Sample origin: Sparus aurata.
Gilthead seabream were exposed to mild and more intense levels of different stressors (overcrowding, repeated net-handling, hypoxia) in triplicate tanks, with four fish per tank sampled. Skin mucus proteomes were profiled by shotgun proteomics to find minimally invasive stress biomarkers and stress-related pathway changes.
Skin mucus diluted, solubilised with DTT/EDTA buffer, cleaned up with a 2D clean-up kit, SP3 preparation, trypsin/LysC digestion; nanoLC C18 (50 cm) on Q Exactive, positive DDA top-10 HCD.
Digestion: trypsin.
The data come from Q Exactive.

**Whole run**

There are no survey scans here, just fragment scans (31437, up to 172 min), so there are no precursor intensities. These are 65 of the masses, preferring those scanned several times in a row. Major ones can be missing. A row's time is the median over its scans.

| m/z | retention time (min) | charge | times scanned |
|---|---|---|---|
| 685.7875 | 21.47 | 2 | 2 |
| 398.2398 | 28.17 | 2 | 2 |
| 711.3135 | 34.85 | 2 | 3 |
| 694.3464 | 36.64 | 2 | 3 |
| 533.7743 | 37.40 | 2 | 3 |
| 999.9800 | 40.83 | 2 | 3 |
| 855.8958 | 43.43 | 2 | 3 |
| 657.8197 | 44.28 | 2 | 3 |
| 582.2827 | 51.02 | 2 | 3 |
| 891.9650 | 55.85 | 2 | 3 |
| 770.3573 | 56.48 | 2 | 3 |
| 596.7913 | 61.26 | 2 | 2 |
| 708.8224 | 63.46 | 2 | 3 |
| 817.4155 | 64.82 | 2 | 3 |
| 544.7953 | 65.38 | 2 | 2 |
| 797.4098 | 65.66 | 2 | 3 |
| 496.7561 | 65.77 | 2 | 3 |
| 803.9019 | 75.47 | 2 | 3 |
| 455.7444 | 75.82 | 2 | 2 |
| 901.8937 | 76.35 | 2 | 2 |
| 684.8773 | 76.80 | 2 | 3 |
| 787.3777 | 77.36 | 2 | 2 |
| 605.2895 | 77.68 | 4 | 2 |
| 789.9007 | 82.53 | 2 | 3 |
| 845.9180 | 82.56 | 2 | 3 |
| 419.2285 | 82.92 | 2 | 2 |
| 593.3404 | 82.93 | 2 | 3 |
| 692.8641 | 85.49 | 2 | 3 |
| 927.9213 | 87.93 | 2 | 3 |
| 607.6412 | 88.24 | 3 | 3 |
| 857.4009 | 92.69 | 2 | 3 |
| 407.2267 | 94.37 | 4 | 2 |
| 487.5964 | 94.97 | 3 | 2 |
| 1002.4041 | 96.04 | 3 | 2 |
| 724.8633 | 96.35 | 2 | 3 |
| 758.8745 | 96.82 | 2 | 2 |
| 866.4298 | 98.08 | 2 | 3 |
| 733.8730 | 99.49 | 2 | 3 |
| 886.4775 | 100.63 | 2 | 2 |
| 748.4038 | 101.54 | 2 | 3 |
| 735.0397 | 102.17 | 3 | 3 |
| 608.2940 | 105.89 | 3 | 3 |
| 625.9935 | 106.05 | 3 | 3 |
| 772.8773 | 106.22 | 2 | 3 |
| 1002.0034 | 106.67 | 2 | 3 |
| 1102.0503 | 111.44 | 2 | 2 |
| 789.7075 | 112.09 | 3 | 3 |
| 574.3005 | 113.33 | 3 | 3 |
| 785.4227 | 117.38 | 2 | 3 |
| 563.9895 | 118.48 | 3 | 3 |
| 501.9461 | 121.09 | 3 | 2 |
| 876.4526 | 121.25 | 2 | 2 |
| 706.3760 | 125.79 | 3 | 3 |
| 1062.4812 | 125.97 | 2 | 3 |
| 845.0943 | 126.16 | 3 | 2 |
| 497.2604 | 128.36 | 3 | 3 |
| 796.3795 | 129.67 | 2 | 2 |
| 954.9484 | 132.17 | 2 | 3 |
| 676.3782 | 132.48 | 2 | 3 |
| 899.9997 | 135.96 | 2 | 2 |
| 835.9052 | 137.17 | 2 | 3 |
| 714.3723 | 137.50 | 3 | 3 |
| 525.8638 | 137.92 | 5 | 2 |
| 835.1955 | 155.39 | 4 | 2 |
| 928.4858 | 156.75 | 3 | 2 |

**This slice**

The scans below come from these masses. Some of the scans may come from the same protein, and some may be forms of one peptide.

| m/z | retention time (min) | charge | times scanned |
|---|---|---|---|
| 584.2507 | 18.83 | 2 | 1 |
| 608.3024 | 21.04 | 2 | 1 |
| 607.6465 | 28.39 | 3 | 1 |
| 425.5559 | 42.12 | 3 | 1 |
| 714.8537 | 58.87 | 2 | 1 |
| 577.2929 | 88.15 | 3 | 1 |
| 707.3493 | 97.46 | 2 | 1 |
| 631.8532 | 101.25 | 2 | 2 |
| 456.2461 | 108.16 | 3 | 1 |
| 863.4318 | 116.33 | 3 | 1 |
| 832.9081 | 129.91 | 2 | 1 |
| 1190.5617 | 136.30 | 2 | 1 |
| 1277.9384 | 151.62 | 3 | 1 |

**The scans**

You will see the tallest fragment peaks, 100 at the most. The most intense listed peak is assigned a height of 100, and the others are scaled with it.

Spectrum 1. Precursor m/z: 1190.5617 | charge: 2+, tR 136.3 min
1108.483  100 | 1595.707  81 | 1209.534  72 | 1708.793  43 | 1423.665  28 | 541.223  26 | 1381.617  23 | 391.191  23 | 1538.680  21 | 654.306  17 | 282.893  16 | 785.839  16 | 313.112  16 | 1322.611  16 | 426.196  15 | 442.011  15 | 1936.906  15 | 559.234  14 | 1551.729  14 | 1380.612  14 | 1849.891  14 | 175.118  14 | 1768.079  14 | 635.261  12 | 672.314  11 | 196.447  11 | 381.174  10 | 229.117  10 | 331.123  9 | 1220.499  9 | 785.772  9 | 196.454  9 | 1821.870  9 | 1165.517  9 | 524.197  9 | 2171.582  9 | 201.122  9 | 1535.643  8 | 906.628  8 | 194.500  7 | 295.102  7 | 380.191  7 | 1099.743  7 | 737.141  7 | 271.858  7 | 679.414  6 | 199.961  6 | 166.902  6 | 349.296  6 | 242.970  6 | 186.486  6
What it could be:
  ENSIDILGDTITPYNVEDSER: 99%
Annotation: y1 at 175.118, int(SI) at 201.122, int(ID) at 229.117, b3-H2O at 313.112, b3 at 331.123, y3 at 391.191, b4-H2O at 426.196, b5-H2O at 541.223, b5 at 559.234, y5 at 635.261, b6-H2O at 654.306, b6 at 672.314, y9 at 1108.483, y10 at 1209.534, y11 at 1322.611, y12 at 1423.665, y13 at 1538.680, y14 at 1595.707, y15 at 1708.793, y16 at 1821.870, y17 at 1936.906

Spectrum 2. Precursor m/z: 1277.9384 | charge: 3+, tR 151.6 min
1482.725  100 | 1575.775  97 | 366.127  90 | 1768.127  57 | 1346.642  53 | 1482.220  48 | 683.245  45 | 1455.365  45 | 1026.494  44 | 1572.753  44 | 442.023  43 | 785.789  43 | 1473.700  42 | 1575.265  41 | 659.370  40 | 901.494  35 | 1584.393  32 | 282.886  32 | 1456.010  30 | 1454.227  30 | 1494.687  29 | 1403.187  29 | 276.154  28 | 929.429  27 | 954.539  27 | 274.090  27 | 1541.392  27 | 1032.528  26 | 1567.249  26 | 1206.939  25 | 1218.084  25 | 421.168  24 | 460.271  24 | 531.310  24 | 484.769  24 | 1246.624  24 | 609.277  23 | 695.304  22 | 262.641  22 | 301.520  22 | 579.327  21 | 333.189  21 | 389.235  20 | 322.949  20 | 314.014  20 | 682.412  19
What it could be:
  SYDMWWGTLGTVRPFSNFNPEQDAMEIQAALEK: 90%
Annotation: y2 at 276.154, b3 at 366.127, y3 at 389.235, y4 at 460.271, y5 at 531.310, y6 at 659.370, b5 at 683.245, y8 at 901.494, y9 at 1032.528, y21++ at 1218.084, y12 at 1346.642, y25++ at 1403.187, y27-NH3++ at 1473.700, y27++ at 1482.220, y27++ isotope at 1482.725, y14 at 1572.753, y28++ at 1575.265, y28++ isotope at 1575.775

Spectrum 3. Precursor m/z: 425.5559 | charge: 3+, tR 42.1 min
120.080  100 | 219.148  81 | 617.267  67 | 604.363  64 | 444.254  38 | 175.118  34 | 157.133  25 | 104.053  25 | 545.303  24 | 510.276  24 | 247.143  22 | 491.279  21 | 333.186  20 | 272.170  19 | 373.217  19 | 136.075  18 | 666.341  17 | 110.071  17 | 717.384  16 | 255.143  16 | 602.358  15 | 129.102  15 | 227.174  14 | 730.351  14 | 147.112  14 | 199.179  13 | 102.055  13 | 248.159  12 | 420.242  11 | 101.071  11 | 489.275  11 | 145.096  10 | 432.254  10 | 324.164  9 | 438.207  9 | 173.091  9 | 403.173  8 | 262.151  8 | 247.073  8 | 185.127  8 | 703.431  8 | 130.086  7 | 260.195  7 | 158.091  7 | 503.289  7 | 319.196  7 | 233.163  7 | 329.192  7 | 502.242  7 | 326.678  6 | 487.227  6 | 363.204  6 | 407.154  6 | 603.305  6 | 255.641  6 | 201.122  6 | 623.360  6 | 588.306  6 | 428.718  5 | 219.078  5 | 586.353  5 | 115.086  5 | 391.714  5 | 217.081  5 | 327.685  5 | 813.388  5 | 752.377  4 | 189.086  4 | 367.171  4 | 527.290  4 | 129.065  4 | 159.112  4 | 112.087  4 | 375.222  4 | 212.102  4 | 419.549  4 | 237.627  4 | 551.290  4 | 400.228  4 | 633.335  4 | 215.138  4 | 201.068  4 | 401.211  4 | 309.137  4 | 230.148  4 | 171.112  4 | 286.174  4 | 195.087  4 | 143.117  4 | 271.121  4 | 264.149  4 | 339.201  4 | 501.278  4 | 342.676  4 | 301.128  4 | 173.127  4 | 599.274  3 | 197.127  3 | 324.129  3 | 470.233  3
What it could be:
  MRDVDLTATPR: 99%
Annotation: imm. M at 104.053, imm. R-NH3 at 112.087, y1-NH3 at 158.091, y1 at 175.118, y2-NH3 at 255.143, y5-H2O++ at 264.149, b2-NH3 at 271.121, y2 at 272.170, int(LTA) at 286.174, b5++ at 309.137, y3 at 373.217, b3 at 403.173, precursor-H2O+++ at 419.549, y4 at 444.254, b4 at 502.242, y5-H2O at 527.290, y5 at 545.303, b5 at 617.267, b6 at 730.351, b7-H2O at 813.388

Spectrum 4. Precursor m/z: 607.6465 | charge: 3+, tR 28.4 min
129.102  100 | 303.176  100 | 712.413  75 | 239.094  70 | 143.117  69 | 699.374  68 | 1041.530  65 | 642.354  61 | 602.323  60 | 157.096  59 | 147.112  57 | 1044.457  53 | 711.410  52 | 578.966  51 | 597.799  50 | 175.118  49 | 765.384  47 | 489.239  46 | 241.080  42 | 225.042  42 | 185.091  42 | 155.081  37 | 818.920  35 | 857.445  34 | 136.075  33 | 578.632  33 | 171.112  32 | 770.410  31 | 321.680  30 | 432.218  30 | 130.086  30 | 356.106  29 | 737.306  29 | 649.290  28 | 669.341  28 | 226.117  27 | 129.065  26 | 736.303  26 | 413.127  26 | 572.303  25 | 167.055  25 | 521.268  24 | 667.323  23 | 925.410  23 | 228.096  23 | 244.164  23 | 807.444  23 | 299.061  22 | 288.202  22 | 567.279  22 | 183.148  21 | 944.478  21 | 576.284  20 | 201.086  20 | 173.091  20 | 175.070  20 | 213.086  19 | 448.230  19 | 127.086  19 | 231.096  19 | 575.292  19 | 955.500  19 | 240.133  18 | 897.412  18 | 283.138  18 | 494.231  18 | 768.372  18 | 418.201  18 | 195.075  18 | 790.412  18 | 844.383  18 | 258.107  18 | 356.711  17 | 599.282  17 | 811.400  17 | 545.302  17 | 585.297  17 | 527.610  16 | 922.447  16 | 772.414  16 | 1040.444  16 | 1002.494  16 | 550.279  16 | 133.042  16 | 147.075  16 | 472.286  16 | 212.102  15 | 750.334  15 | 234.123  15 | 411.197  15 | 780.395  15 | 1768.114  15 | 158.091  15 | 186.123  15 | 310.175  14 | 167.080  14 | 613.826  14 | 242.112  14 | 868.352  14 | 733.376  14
What it could be:
  SPGPQQGKPSSAGPIEAGR: 99%
Annotation: a2 at 157.096, y1-NH3 at 158.091, b2-H2O at 167.080, y1 at 175.118, b2 at 185.091, int(AGP) at 226.117, b3 at 242.112, int(EAG) at 258.107, int(GPQ) at 283.138, y3 at 303.176, y6++ at 321.680, int(GPQQ) at 411.197, y4 at 432.218, y11++ at 521.268, y5 at 545.302, y18+++ at 578.632, y18+++ isotope at 578.966, y13++ at 613.826, y6 at 642.354, y14-NH3++ at 669.341, y7 at 699.374, y15-NH3++ at 733.376, y8 at 770.410, b8 at 780.395, y16++ at 790.412, y17++ at 818.920, y9 at 857.445, y10 at 944.478, y11 at 1041.530

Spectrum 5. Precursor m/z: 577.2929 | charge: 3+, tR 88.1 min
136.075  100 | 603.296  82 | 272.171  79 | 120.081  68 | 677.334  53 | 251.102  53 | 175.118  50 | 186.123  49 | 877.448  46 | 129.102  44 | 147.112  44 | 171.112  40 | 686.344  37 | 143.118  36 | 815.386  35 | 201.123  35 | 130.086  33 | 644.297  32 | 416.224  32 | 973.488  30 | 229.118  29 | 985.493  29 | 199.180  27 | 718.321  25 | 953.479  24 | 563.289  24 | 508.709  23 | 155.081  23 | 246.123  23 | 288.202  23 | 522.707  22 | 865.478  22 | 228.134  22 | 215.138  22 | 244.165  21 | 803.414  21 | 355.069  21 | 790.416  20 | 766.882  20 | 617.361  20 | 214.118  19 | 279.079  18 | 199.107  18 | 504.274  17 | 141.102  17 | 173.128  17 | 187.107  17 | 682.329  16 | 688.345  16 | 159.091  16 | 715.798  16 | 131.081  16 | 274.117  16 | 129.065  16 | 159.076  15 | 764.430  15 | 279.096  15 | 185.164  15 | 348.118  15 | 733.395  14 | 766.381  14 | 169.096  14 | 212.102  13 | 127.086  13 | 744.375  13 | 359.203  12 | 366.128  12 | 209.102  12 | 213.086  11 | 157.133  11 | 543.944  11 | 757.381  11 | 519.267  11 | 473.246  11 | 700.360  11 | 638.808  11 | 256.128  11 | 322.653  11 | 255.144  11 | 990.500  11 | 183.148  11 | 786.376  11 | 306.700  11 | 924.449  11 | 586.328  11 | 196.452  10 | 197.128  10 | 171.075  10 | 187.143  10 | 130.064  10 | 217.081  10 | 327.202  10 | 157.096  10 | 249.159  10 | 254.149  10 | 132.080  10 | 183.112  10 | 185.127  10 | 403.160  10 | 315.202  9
What it could be:
  TPGVVEGHGYFLNPSR: 98%
Annotation: imm. F at 120.081, imm. Y at 136.075, a2 at 171.112, y1 at 175.118, b2 at 199.107, a3 at 228.134, int(PGV) at 254.149, b3 at 256.128, y3 at 359.203, y4 at 473.246, y5 at 586.328, y11++ at 638.808, b13-H2O++ at 677.334, b13++ at 686.344, y12++ at 688.345, y6 at 733.395, y14-H2O++ at 757.381, y14++ at 766.381, y14++ isotope at 766.882, y8 at 953.479

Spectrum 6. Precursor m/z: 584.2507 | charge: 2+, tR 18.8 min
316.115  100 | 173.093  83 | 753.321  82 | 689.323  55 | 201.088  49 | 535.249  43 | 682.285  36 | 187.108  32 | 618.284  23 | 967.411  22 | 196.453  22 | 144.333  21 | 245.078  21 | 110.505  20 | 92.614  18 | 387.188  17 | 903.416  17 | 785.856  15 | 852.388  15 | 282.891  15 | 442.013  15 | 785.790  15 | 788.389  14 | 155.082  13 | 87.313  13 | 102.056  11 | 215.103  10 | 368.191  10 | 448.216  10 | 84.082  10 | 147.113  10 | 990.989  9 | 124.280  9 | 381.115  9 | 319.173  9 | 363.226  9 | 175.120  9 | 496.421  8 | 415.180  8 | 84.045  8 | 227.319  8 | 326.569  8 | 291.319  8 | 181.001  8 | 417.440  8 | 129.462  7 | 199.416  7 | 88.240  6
What it could be:
  AEDVAM[Oxidation]SEGSR: 99%
Annotation: imm. E-H2O at 84.045, imm. E at 102.056, a2 at 173.093, y1 at 175.120, int(DV-CO) at 187.108, b2 at 201.088, int(DV) at 215.103, int(ED) at 245.078, b3 at 316.115, y3 at 319.173, a4 at 387.188, b4 at 415.180, y4 at 448.216, y5 at 535.249, y6-CH4SO at 618.284, y6 at 682.285, y7-CH4SO at 689.323, y7 at 753.321, y8-CH4SO at 788.389, y8 at 852.388, y9-CH4SO at 903.416, y9 at 967.411

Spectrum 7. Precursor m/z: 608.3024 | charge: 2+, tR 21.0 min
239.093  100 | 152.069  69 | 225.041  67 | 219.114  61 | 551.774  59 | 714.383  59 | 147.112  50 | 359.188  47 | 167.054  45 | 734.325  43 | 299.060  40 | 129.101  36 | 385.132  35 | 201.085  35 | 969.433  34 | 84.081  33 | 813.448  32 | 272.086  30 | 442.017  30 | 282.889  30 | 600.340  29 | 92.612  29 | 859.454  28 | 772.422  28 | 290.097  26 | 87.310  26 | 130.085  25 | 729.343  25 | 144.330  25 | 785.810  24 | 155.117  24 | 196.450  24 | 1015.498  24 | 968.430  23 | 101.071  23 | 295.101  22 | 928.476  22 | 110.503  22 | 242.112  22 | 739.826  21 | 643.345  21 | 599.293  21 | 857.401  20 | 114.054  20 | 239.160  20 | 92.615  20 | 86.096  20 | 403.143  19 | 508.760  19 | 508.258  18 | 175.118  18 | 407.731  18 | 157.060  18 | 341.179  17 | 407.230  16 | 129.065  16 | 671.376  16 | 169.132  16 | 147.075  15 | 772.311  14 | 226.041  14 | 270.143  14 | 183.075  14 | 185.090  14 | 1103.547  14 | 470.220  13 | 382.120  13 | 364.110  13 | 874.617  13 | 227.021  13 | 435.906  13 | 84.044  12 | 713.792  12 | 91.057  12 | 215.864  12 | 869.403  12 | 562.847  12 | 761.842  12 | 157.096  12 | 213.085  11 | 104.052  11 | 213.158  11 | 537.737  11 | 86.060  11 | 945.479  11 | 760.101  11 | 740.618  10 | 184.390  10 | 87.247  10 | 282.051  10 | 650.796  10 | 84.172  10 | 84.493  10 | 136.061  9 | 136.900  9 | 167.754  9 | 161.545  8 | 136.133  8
What it could be:
  [Acetyl]-ASSDVARQPDK: 99%
Annotation: imm. Q-NH3 at 84.044, imm. K-NH3 at 84.081, a1 at 86.060, imm. Q at 101.071, b1 at 114.054, y1-H2O at 129.101, y1-NH3 at 130.085, y1 at 147.112, b2-H2O at 183.075, b2 at 201.085, int(SSD-H2O) at 272.086, int(SSD) at 290.097, y3-H2O at 341.179, y3 at 359.188, b4-H2O at 385.132, b4 at 403.143, y7++ at 407.230, y4-NH3 at 470.220, y9++ at 508.258, y9++ isotope at 508.760, y10++ at 551.774, precursor-H2O++ at 599.293, y5 at 643.345, y6 at 714.383, b7 at 729.343, y7 at 813.448, b8 at 857.401, y8 at 928.476, y9 at 1015.498

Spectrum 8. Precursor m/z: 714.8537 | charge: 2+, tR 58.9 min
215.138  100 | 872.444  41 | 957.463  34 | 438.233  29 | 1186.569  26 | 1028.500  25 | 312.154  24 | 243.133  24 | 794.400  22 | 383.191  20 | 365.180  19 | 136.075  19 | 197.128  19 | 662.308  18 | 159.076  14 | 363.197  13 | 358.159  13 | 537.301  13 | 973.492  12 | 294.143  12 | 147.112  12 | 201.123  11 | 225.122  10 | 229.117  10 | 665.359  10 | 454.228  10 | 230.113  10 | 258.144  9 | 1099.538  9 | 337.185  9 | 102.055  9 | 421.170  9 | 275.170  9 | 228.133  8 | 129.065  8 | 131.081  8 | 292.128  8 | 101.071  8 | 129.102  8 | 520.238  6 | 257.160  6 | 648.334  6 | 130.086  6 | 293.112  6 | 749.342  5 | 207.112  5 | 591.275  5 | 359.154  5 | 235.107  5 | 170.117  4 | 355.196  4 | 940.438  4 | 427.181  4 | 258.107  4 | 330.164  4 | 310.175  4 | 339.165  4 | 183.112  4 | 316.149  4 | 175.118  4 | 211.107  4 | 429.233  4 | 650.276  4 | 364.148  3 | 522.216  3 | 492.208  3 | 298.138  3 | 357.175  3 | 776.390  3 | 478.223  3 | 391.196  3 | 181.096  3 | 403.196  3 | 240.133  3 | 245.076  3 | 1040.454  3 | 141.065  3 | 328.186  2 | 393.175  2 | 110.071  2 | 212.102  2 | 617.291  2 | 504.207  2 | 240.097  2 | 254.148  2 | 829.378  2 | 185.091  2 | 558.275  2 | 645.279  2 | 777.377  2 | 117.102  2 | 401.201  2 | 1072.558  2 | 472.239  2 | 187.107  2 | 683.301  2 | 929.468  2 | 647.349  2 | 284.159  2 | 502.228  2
What it could be:
  EISAAYEQVYQK: 99%
Annotation: imm. Q at 101.071, a1 at 102.055, y1-H2O at 129.102, y1-NH3 at 130.086, int(SA-CO) at 131.081, imm. Y at 136.075, int(SA-H2O) at 141.065, y1 at 147.112, int(SA) at 159.076, int(IS-H2O) at 183.112, int(IS) at 201.123, int(AY-CO) at 207.112, int(SAA-H2O) at 212.102, a2 at 215.138, b2-H2O at 225.122, int(QV) at 228.133, int(SAA) at 230.113, int(AY) at 235.107, int(EQ-H2O) at 240.097, b2 at 243.133, y2-H2O at 257.160, int(EQ) at 258.107, y2-NH3 at 258.144, y2 at 275.170, int(YQ) at 292.128, int(YE) at 293.112, b3-H2O at 312.154, b3 at 330.164, int(EQV-H2O) at 339.165, int(EQV) at 357.175, int(AYE) at 364.148, b4-H2O at 383.191, int(QVY) at 391.196, int(SAAY) at 393.175, b4 at 401.201, int(YEQ) at 421.170, y3 at 438.233, b5-H2O at 454.228, b5 at 472.239, int(AYEQ) at 492.208, int(YEQV) at 520.238, y4 at 537.301, b6-H2O at 617.291, y5-NH3 at 648.334, y5 at 665.359, y6-H2O at 776.390, y6-NH3 at 777.377, y6 at 794.400, y7-NH3 at 940.438, y7 at 957.463, y8 at 1028.500, y9 at 1099.538, y10 at 1186.569
Probably mixed in: IEDVTPIPSDSTR (2+, m/z 715.36): y1 at 175.118, b3 at 358.159, y3 at 363.197, y4 at 478.223, b5 at 558.275, y6 at 662.308, y8 at 872.444, y9 at 973.492, y10 at 1072.558

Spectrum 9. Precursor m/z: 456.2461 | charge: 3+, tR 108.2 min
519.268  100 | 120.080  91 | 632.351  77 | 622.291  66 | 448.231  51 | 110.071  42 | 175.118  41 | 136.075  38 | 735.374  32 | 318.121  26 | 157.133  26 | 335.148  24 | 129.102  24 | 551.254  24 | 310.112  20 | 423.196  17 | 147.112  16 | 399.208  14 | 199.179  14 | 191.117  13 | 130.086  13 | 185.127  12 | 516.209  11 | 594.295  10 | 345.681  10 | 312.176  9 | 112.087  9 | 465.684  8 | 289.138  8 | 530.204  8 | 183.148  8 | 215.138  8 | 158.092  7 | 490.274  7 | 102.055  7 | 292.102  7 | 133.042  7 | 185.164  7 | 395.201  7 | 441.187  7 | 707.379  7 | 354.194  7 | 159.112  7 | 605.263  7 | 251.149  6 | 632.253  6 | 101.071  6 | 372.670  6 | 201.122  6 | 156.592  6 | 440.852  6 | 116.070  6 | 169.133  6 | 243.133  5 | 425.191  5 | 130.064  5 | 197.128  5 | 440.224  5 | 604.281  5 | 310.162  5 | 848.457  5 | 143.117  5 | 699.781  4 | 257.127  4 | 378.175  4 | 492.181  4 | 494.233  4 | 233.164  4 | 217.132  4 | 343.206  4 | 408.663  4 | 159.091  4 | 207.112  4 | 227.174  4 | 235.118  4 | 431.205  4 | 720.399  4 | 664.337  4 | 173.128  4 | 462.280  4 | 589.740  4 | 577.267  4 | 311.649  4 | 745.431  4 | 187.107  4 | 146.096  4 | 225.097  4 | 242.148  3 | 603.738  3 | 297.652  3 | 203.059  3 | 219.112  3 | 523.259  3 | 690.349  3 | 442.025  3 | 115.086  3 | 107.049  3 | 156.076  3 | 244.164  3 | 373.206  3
What it could be:
  GDHLQALLAIC[Carbamidomethyl]R: 99%
Annotation: imm. Q at 101.071, imm. H at 110.071, imm. R-NH3 at 112.087, imm. C(cam) at 133.042, int(AL-CO) at 157.133, y1-NH3 at 158.092, y1 at 175.118, int(AL) at 185.127, int(LL-CO) at 199.179, int(LL) at 227.174, int(LQ) at 242.148, int(HL) at 251.149, b3-H2O at 292.102, b3 at 310.112, b6++ at 311.649, y2-NH3 at 318.121, y2 at 335.148, a4 at 395.201, b4 at 423.196, y3-NH3 at 431.205, y3 at 448.231, int(DHLQ) at 494.233, y4 at 519.268, a5 at 523.259, b5 at 551.254, a6 at 594.295, b6-H2O at 604.281, b6-NH3 at 605.263, b6 at 622.291, y5 at 632.351, a7 at 707.379, b7 at 735.374, y6 at 745.431, b8 at 848.457

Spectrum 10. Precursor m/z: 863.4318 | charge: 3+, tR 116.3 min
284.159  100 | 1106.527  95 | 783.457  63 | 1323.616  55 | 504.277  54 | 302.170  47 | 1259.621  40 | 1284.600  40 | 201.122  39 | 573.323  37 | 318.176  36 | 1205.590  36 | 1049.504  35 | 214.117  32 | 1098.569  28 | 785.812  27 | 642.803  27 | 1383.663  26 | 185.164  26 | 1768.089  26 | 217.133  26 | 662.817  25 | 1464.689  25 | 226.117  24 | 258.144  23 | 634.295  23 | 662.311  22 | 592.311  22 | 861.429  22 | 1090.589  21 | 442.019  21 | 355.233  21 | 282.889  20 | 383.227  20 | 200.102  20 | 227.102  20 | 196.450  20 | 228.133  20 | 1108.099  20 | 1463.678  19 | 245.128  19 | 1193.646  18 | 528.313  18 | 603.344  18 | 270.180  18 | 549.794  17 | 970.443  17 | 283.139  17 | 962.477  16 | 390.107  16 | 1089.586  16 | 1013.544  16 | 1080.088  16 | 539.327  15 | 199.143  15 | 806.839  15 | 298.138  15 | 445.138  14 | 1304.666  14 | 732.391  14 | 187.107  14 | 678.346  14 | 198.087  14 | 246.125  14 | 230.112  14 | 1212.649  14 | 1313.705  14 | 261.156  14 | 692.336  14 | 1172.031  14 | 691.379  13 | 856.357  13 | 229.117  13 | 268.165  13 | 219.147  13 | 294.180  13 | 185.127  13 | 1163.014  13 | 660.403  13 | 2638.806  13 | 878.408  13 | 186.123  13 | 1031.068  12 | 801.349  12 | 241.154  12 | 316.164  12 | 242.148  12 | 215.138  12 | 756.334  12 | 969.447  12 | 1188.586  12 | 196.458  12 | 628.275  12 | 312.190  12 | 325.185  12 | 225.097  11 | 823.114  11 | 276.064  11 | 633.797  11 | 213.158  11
What it could be:
  VNTTMN[Deamidated]GHLPFAVVGSTEEVSVGNK: 75%
  VN[Deamidated]TTMNGHLPFAVVGSTEEVSVGNK: 10%
  anything else: 15%
The peaks do not settle the modification site.
Annotation under the best match: a2 at 186.123, b2 at 214.117, y2 at 261.156, int(AVV) at 270.180, b3-NH3 at 298.138, int(PFA) at 316.164, y3 at 318.176, y5 at 504.277, y6 at 603.344, b12-H2O++ at 633.797, b12-NH3++ at 634.295, b12++ at 642.803, b13++ at 692.336, y7 at 732.391, b8 at 856.357, y8 at 861.429, y9 at 962.477, b9 at 969.447, y10 at 1049.504, y11 at 1106.527, y12 at 1205.590, b12 at 1284.600, y13 at 1304.666, b13 at 1383.663

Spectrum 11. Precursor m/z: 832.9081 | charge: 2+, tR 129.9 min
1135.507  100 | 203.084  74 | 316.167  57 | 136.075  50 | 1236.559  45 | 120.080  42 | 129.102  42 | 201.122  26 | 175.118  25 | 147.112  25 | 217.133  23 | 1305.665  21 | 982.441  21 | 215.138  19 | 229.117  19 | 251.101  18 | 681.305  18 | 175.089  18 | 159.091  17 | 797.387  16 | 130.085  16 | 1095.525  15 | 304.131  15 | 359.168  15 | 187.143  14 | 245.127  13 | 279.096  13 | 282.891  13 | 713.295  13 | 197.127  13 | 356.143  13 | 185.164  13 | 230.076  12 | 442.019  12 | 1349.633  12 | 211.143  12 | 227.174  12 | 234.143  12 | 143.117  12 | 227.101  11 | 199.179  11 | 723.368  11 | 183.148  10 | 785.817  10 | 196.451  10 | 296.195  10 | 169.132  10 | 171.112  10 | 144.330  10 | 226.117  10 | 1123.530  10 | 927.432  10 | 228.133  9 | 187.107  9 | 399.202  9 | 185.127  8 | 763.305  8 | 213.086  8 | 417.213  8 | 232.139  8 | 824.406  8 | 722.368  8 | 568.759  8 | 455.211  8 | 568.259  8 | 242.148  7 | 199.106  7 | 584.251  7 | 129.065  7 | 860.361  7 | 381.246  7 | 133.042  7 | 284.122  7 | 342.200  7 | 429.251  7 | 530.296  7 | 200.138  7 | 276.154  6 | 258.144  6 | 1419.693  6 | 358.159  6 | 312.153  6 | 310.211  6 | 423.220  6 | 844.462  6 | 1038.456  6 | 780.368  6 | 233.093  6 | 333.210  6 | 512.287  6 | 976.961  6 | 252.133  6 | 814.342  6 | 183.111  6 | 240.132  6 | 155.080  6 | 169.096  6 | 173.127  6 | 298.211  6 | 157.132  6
What it could be:
  MALLTPEEVEEFEK: 99%
Annotation: imm. F at 120.080, y1-H2O at 129.102, y1-NH3 at 130.085, y1 at 147.112, a2 at 175.089, b2 at 203.084, y2-H2O at 258.144, y2 at 276.154, int(ALL) at 298.211, b3 at 316.167, int(PEE) at 356.143, int(EEV) at 358.159, y3 at 423.220, b4 at 429.251, y7++ at 455.211, b5-H2O at 512.287, b5 at 530.296, y9++ at 568.259, y9++ isotope at 568.759, int(PEEVE) at 584.251, y5 at 681.305, int(PEEVEE) at 713.295, y6 at 780.368, y8 at 1038.456, b10-H2O at 1095.525, y9 at 1135.507, y10 at 1236.559, y11 at 1349.633

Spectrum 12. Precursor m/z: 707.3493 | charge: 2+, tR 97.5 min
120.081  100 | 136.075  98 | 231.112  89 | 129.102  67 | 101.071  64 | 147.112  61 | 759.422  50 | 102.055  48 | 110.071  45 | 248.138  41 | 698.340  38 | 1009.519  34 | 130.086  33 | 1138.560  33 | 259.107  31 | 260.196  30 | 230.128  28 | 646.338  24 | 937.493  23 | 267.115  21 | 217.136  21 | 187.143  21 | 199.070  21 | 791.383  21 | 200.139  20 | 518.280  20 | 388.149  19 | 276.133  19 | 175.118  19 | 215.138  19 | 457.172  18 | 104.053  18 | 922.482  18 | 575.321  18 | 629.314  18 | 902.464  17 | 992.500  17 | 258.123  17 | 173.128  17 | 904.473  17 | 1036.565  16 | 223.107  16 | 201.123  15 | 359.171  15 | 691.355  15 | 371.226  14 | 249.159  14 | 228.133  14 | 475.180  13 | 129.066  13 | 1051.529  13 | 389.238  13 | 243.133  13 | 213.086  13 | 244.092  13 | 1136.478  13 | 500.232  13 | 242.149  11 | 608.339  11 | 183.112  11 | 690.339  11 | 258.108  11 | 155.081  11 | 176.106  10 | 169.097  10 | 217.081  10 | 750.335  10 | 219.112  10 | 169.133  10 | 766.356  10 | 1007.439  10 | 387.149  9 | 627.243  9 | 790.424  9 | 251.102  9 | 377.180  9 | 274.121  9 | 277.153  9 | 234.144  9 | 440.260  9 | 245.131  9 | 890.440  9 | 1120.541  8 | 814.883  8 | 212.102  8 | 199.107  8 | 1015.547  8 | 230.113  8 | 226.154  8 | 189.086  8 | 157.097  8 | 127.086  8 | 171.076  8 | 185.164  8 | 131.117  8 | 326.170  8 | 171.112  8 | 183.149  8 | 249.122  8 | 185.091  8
What it could be:
  QFESYLQEELK: 99%
Annotation: a1 at 101.071, imm. E at 102.055, imm. F at 120.081, y1-H2O at 129.102, y1-NH3 at 130.086, imm. Y at 136.075, y1 at 147.112, int(ES-CO) at 189.086, int(ES-H2O) at 199.070, int(EL-CO) at 215.138, int(ES) at 217.081, int(SY-CO) at 223.107, int(QE-CO) at 230.113, int(LQ) at 242.149, int(EL) at 243.133, a2 at 248.138, int(YL-CO) at 249.159, int(SY) at 251.102, int(QE) at 258.108, b2-H2O at 258.123, b2-NH3 at 259.107, y2 at 260.196, b2 at 276.133, int(YL) at 277.153, y3-H2O at 371.226, a3 at 377.180, int(QEE) at 387.149, b3-NH3 at 388.149, y3 at 389.238, b4-NH3 at 475.180, int(LQEE) at 500.232, y4 at 518.280, y5-NH3 at 629.314, y5 at 646.338, precursor-H2O++ at 698.340, b6-H2O at 750.335, y6 at 759.422, y7-H2O at 904.473, y7 at 922.482, b8-H2O at 1007.439, y8 at 1009.519, y9-H2O at 1120.541, b9-H2O at 1136.478, y9 at 1138.560

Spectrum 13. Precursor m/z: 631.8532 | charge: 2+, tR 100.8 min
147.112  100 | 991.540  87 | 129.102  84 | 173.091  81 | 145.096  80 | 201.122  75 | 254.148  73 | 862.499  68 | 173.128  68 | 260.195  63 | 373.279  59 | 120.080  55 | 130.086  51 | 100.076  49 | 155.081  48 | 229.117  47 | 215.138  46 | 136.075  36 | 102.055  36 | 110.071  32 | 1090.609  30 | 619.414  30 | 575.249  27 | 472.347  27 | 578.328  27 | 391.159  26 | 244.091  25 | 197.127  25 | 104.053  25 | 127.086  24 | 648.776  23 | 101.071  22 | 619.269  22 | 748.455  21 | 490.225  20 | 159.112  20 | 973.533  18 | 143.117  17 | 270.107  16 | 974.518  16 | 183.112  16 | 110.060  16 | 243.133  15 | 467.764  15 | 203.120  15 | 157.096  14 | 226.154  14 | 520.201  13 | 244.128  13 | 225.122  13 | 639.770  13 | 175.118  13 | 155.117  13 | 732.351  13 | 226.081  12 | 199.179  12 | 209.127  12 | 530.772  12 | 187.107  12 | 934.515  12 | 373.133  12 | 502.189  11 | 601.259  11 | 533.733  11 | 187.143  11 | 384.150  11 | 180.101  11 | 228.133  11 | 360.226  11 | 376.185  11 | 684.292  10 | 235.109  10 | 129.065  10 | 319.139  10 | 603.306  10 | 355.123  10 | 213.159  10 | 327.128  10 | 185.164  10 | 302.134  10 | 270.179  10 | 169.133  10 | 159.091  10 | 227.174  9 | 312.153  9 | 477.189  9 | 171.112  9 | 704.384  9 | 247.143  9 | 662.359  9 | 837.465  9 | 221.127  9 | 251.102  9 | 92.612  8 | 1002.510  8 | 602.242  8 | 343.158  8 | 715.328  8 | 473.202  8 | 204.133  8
What it could be:
  ATVENEFVLLK: 99%
Annotation: imm. E at 102.055, imm. F at 120.080, y1-H2O at 129.102, y1-NH3 at 130.086, a2 at 145.096, y1 at 147.112, b2-H2O at 155.081, b2 at 173.091, b3-H2O at 254.148, y2 at 260.195, int(VEN) at 343.158, int(ENE-H2O) at 355.123, int(FVL) at 360.226, int(ENE) at 373.133, y3 at 373.279, int(EFV) at 376.185, int(NEF) at 391.159, y4 at 472.347, int(NEFV) at 490.225, int(ENEF) at 520.201, y5 at 619.414, y6 at 748.455, y7 at 862.499, y8-H2O at 973.533, y8-NH3 at 974.518, y8 at 991.540, y9 at 1090.609

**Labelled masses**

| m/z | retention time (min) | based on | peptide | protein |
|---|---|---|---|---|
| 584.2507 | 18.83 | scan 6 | AEDVAM[Oxidation]SEGSR | IRF2BP1 |
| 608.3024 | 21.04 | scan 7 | [Acetyl]-ASSDVARQPDK | SEPTIN10 |
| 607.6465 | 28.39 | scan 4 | SPGPQQGKPSSAGPIEAGR | IRF2BP1 |
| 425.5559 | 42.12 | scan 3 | MRDVDLTATPR | hpxb |
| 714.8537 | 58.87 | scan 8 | EISAAYEQVYQK | anxa14 |
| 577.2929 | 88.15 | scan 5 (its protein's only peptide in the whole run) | TPGVVEGHGYFLNPSR | UBE4A (rests on one peptide) |
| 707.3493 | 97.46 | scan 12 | QFESYLQEELK | SEPTIN10 |
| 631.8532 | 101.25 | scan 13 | ATVENEFVLLK | Keratin 5 (A0A671UA90) (or a close relative) |
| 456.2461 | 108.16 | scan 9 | GDHLQALLAIC[Carbamidomethyl]R | anxa14 |
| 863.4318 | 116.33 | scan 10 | VNTTMN[Deamidated]GHLPFAVVGSTEEVSVGNK (site uncertain) | SEPTIN10 |
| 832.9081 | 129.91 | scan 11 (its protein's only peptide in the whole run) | MALLTPEEVEEFEK | Probable E3 ubiquitin-protein ligase ARI5 (A0A671UYL0) (rests on one peptide) |
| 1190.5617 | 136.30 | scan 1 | ENSIDILGDTITPYNVEDSER | CZIB |
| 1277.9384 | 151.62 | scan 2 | SYDMWWGTLGTVRPFSNFNPEQDAMEIQAALEK | anxa14 |

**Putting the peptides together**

- Scans 2, 8 and 9: 3 peptides of Annexin (anxa14, A0A671VSA4). These scans cover residues 8-40, 132-143 and 301-312 of its 315 residues.
- Scans 4 and 6: 2 peptides of Interferon regulatory factor 2 binding protein 1 (IRF2BP1, A0A671WQ58). These scans cover residues 68-86 and 112-122 of its 591 residues.
- Scans 7, 10 and 12: 3 peptides of Septin (SEPTIN10, A0A671WK05). These scans cover residues 2-12, 125-135 and 225-249 of its 431 residues.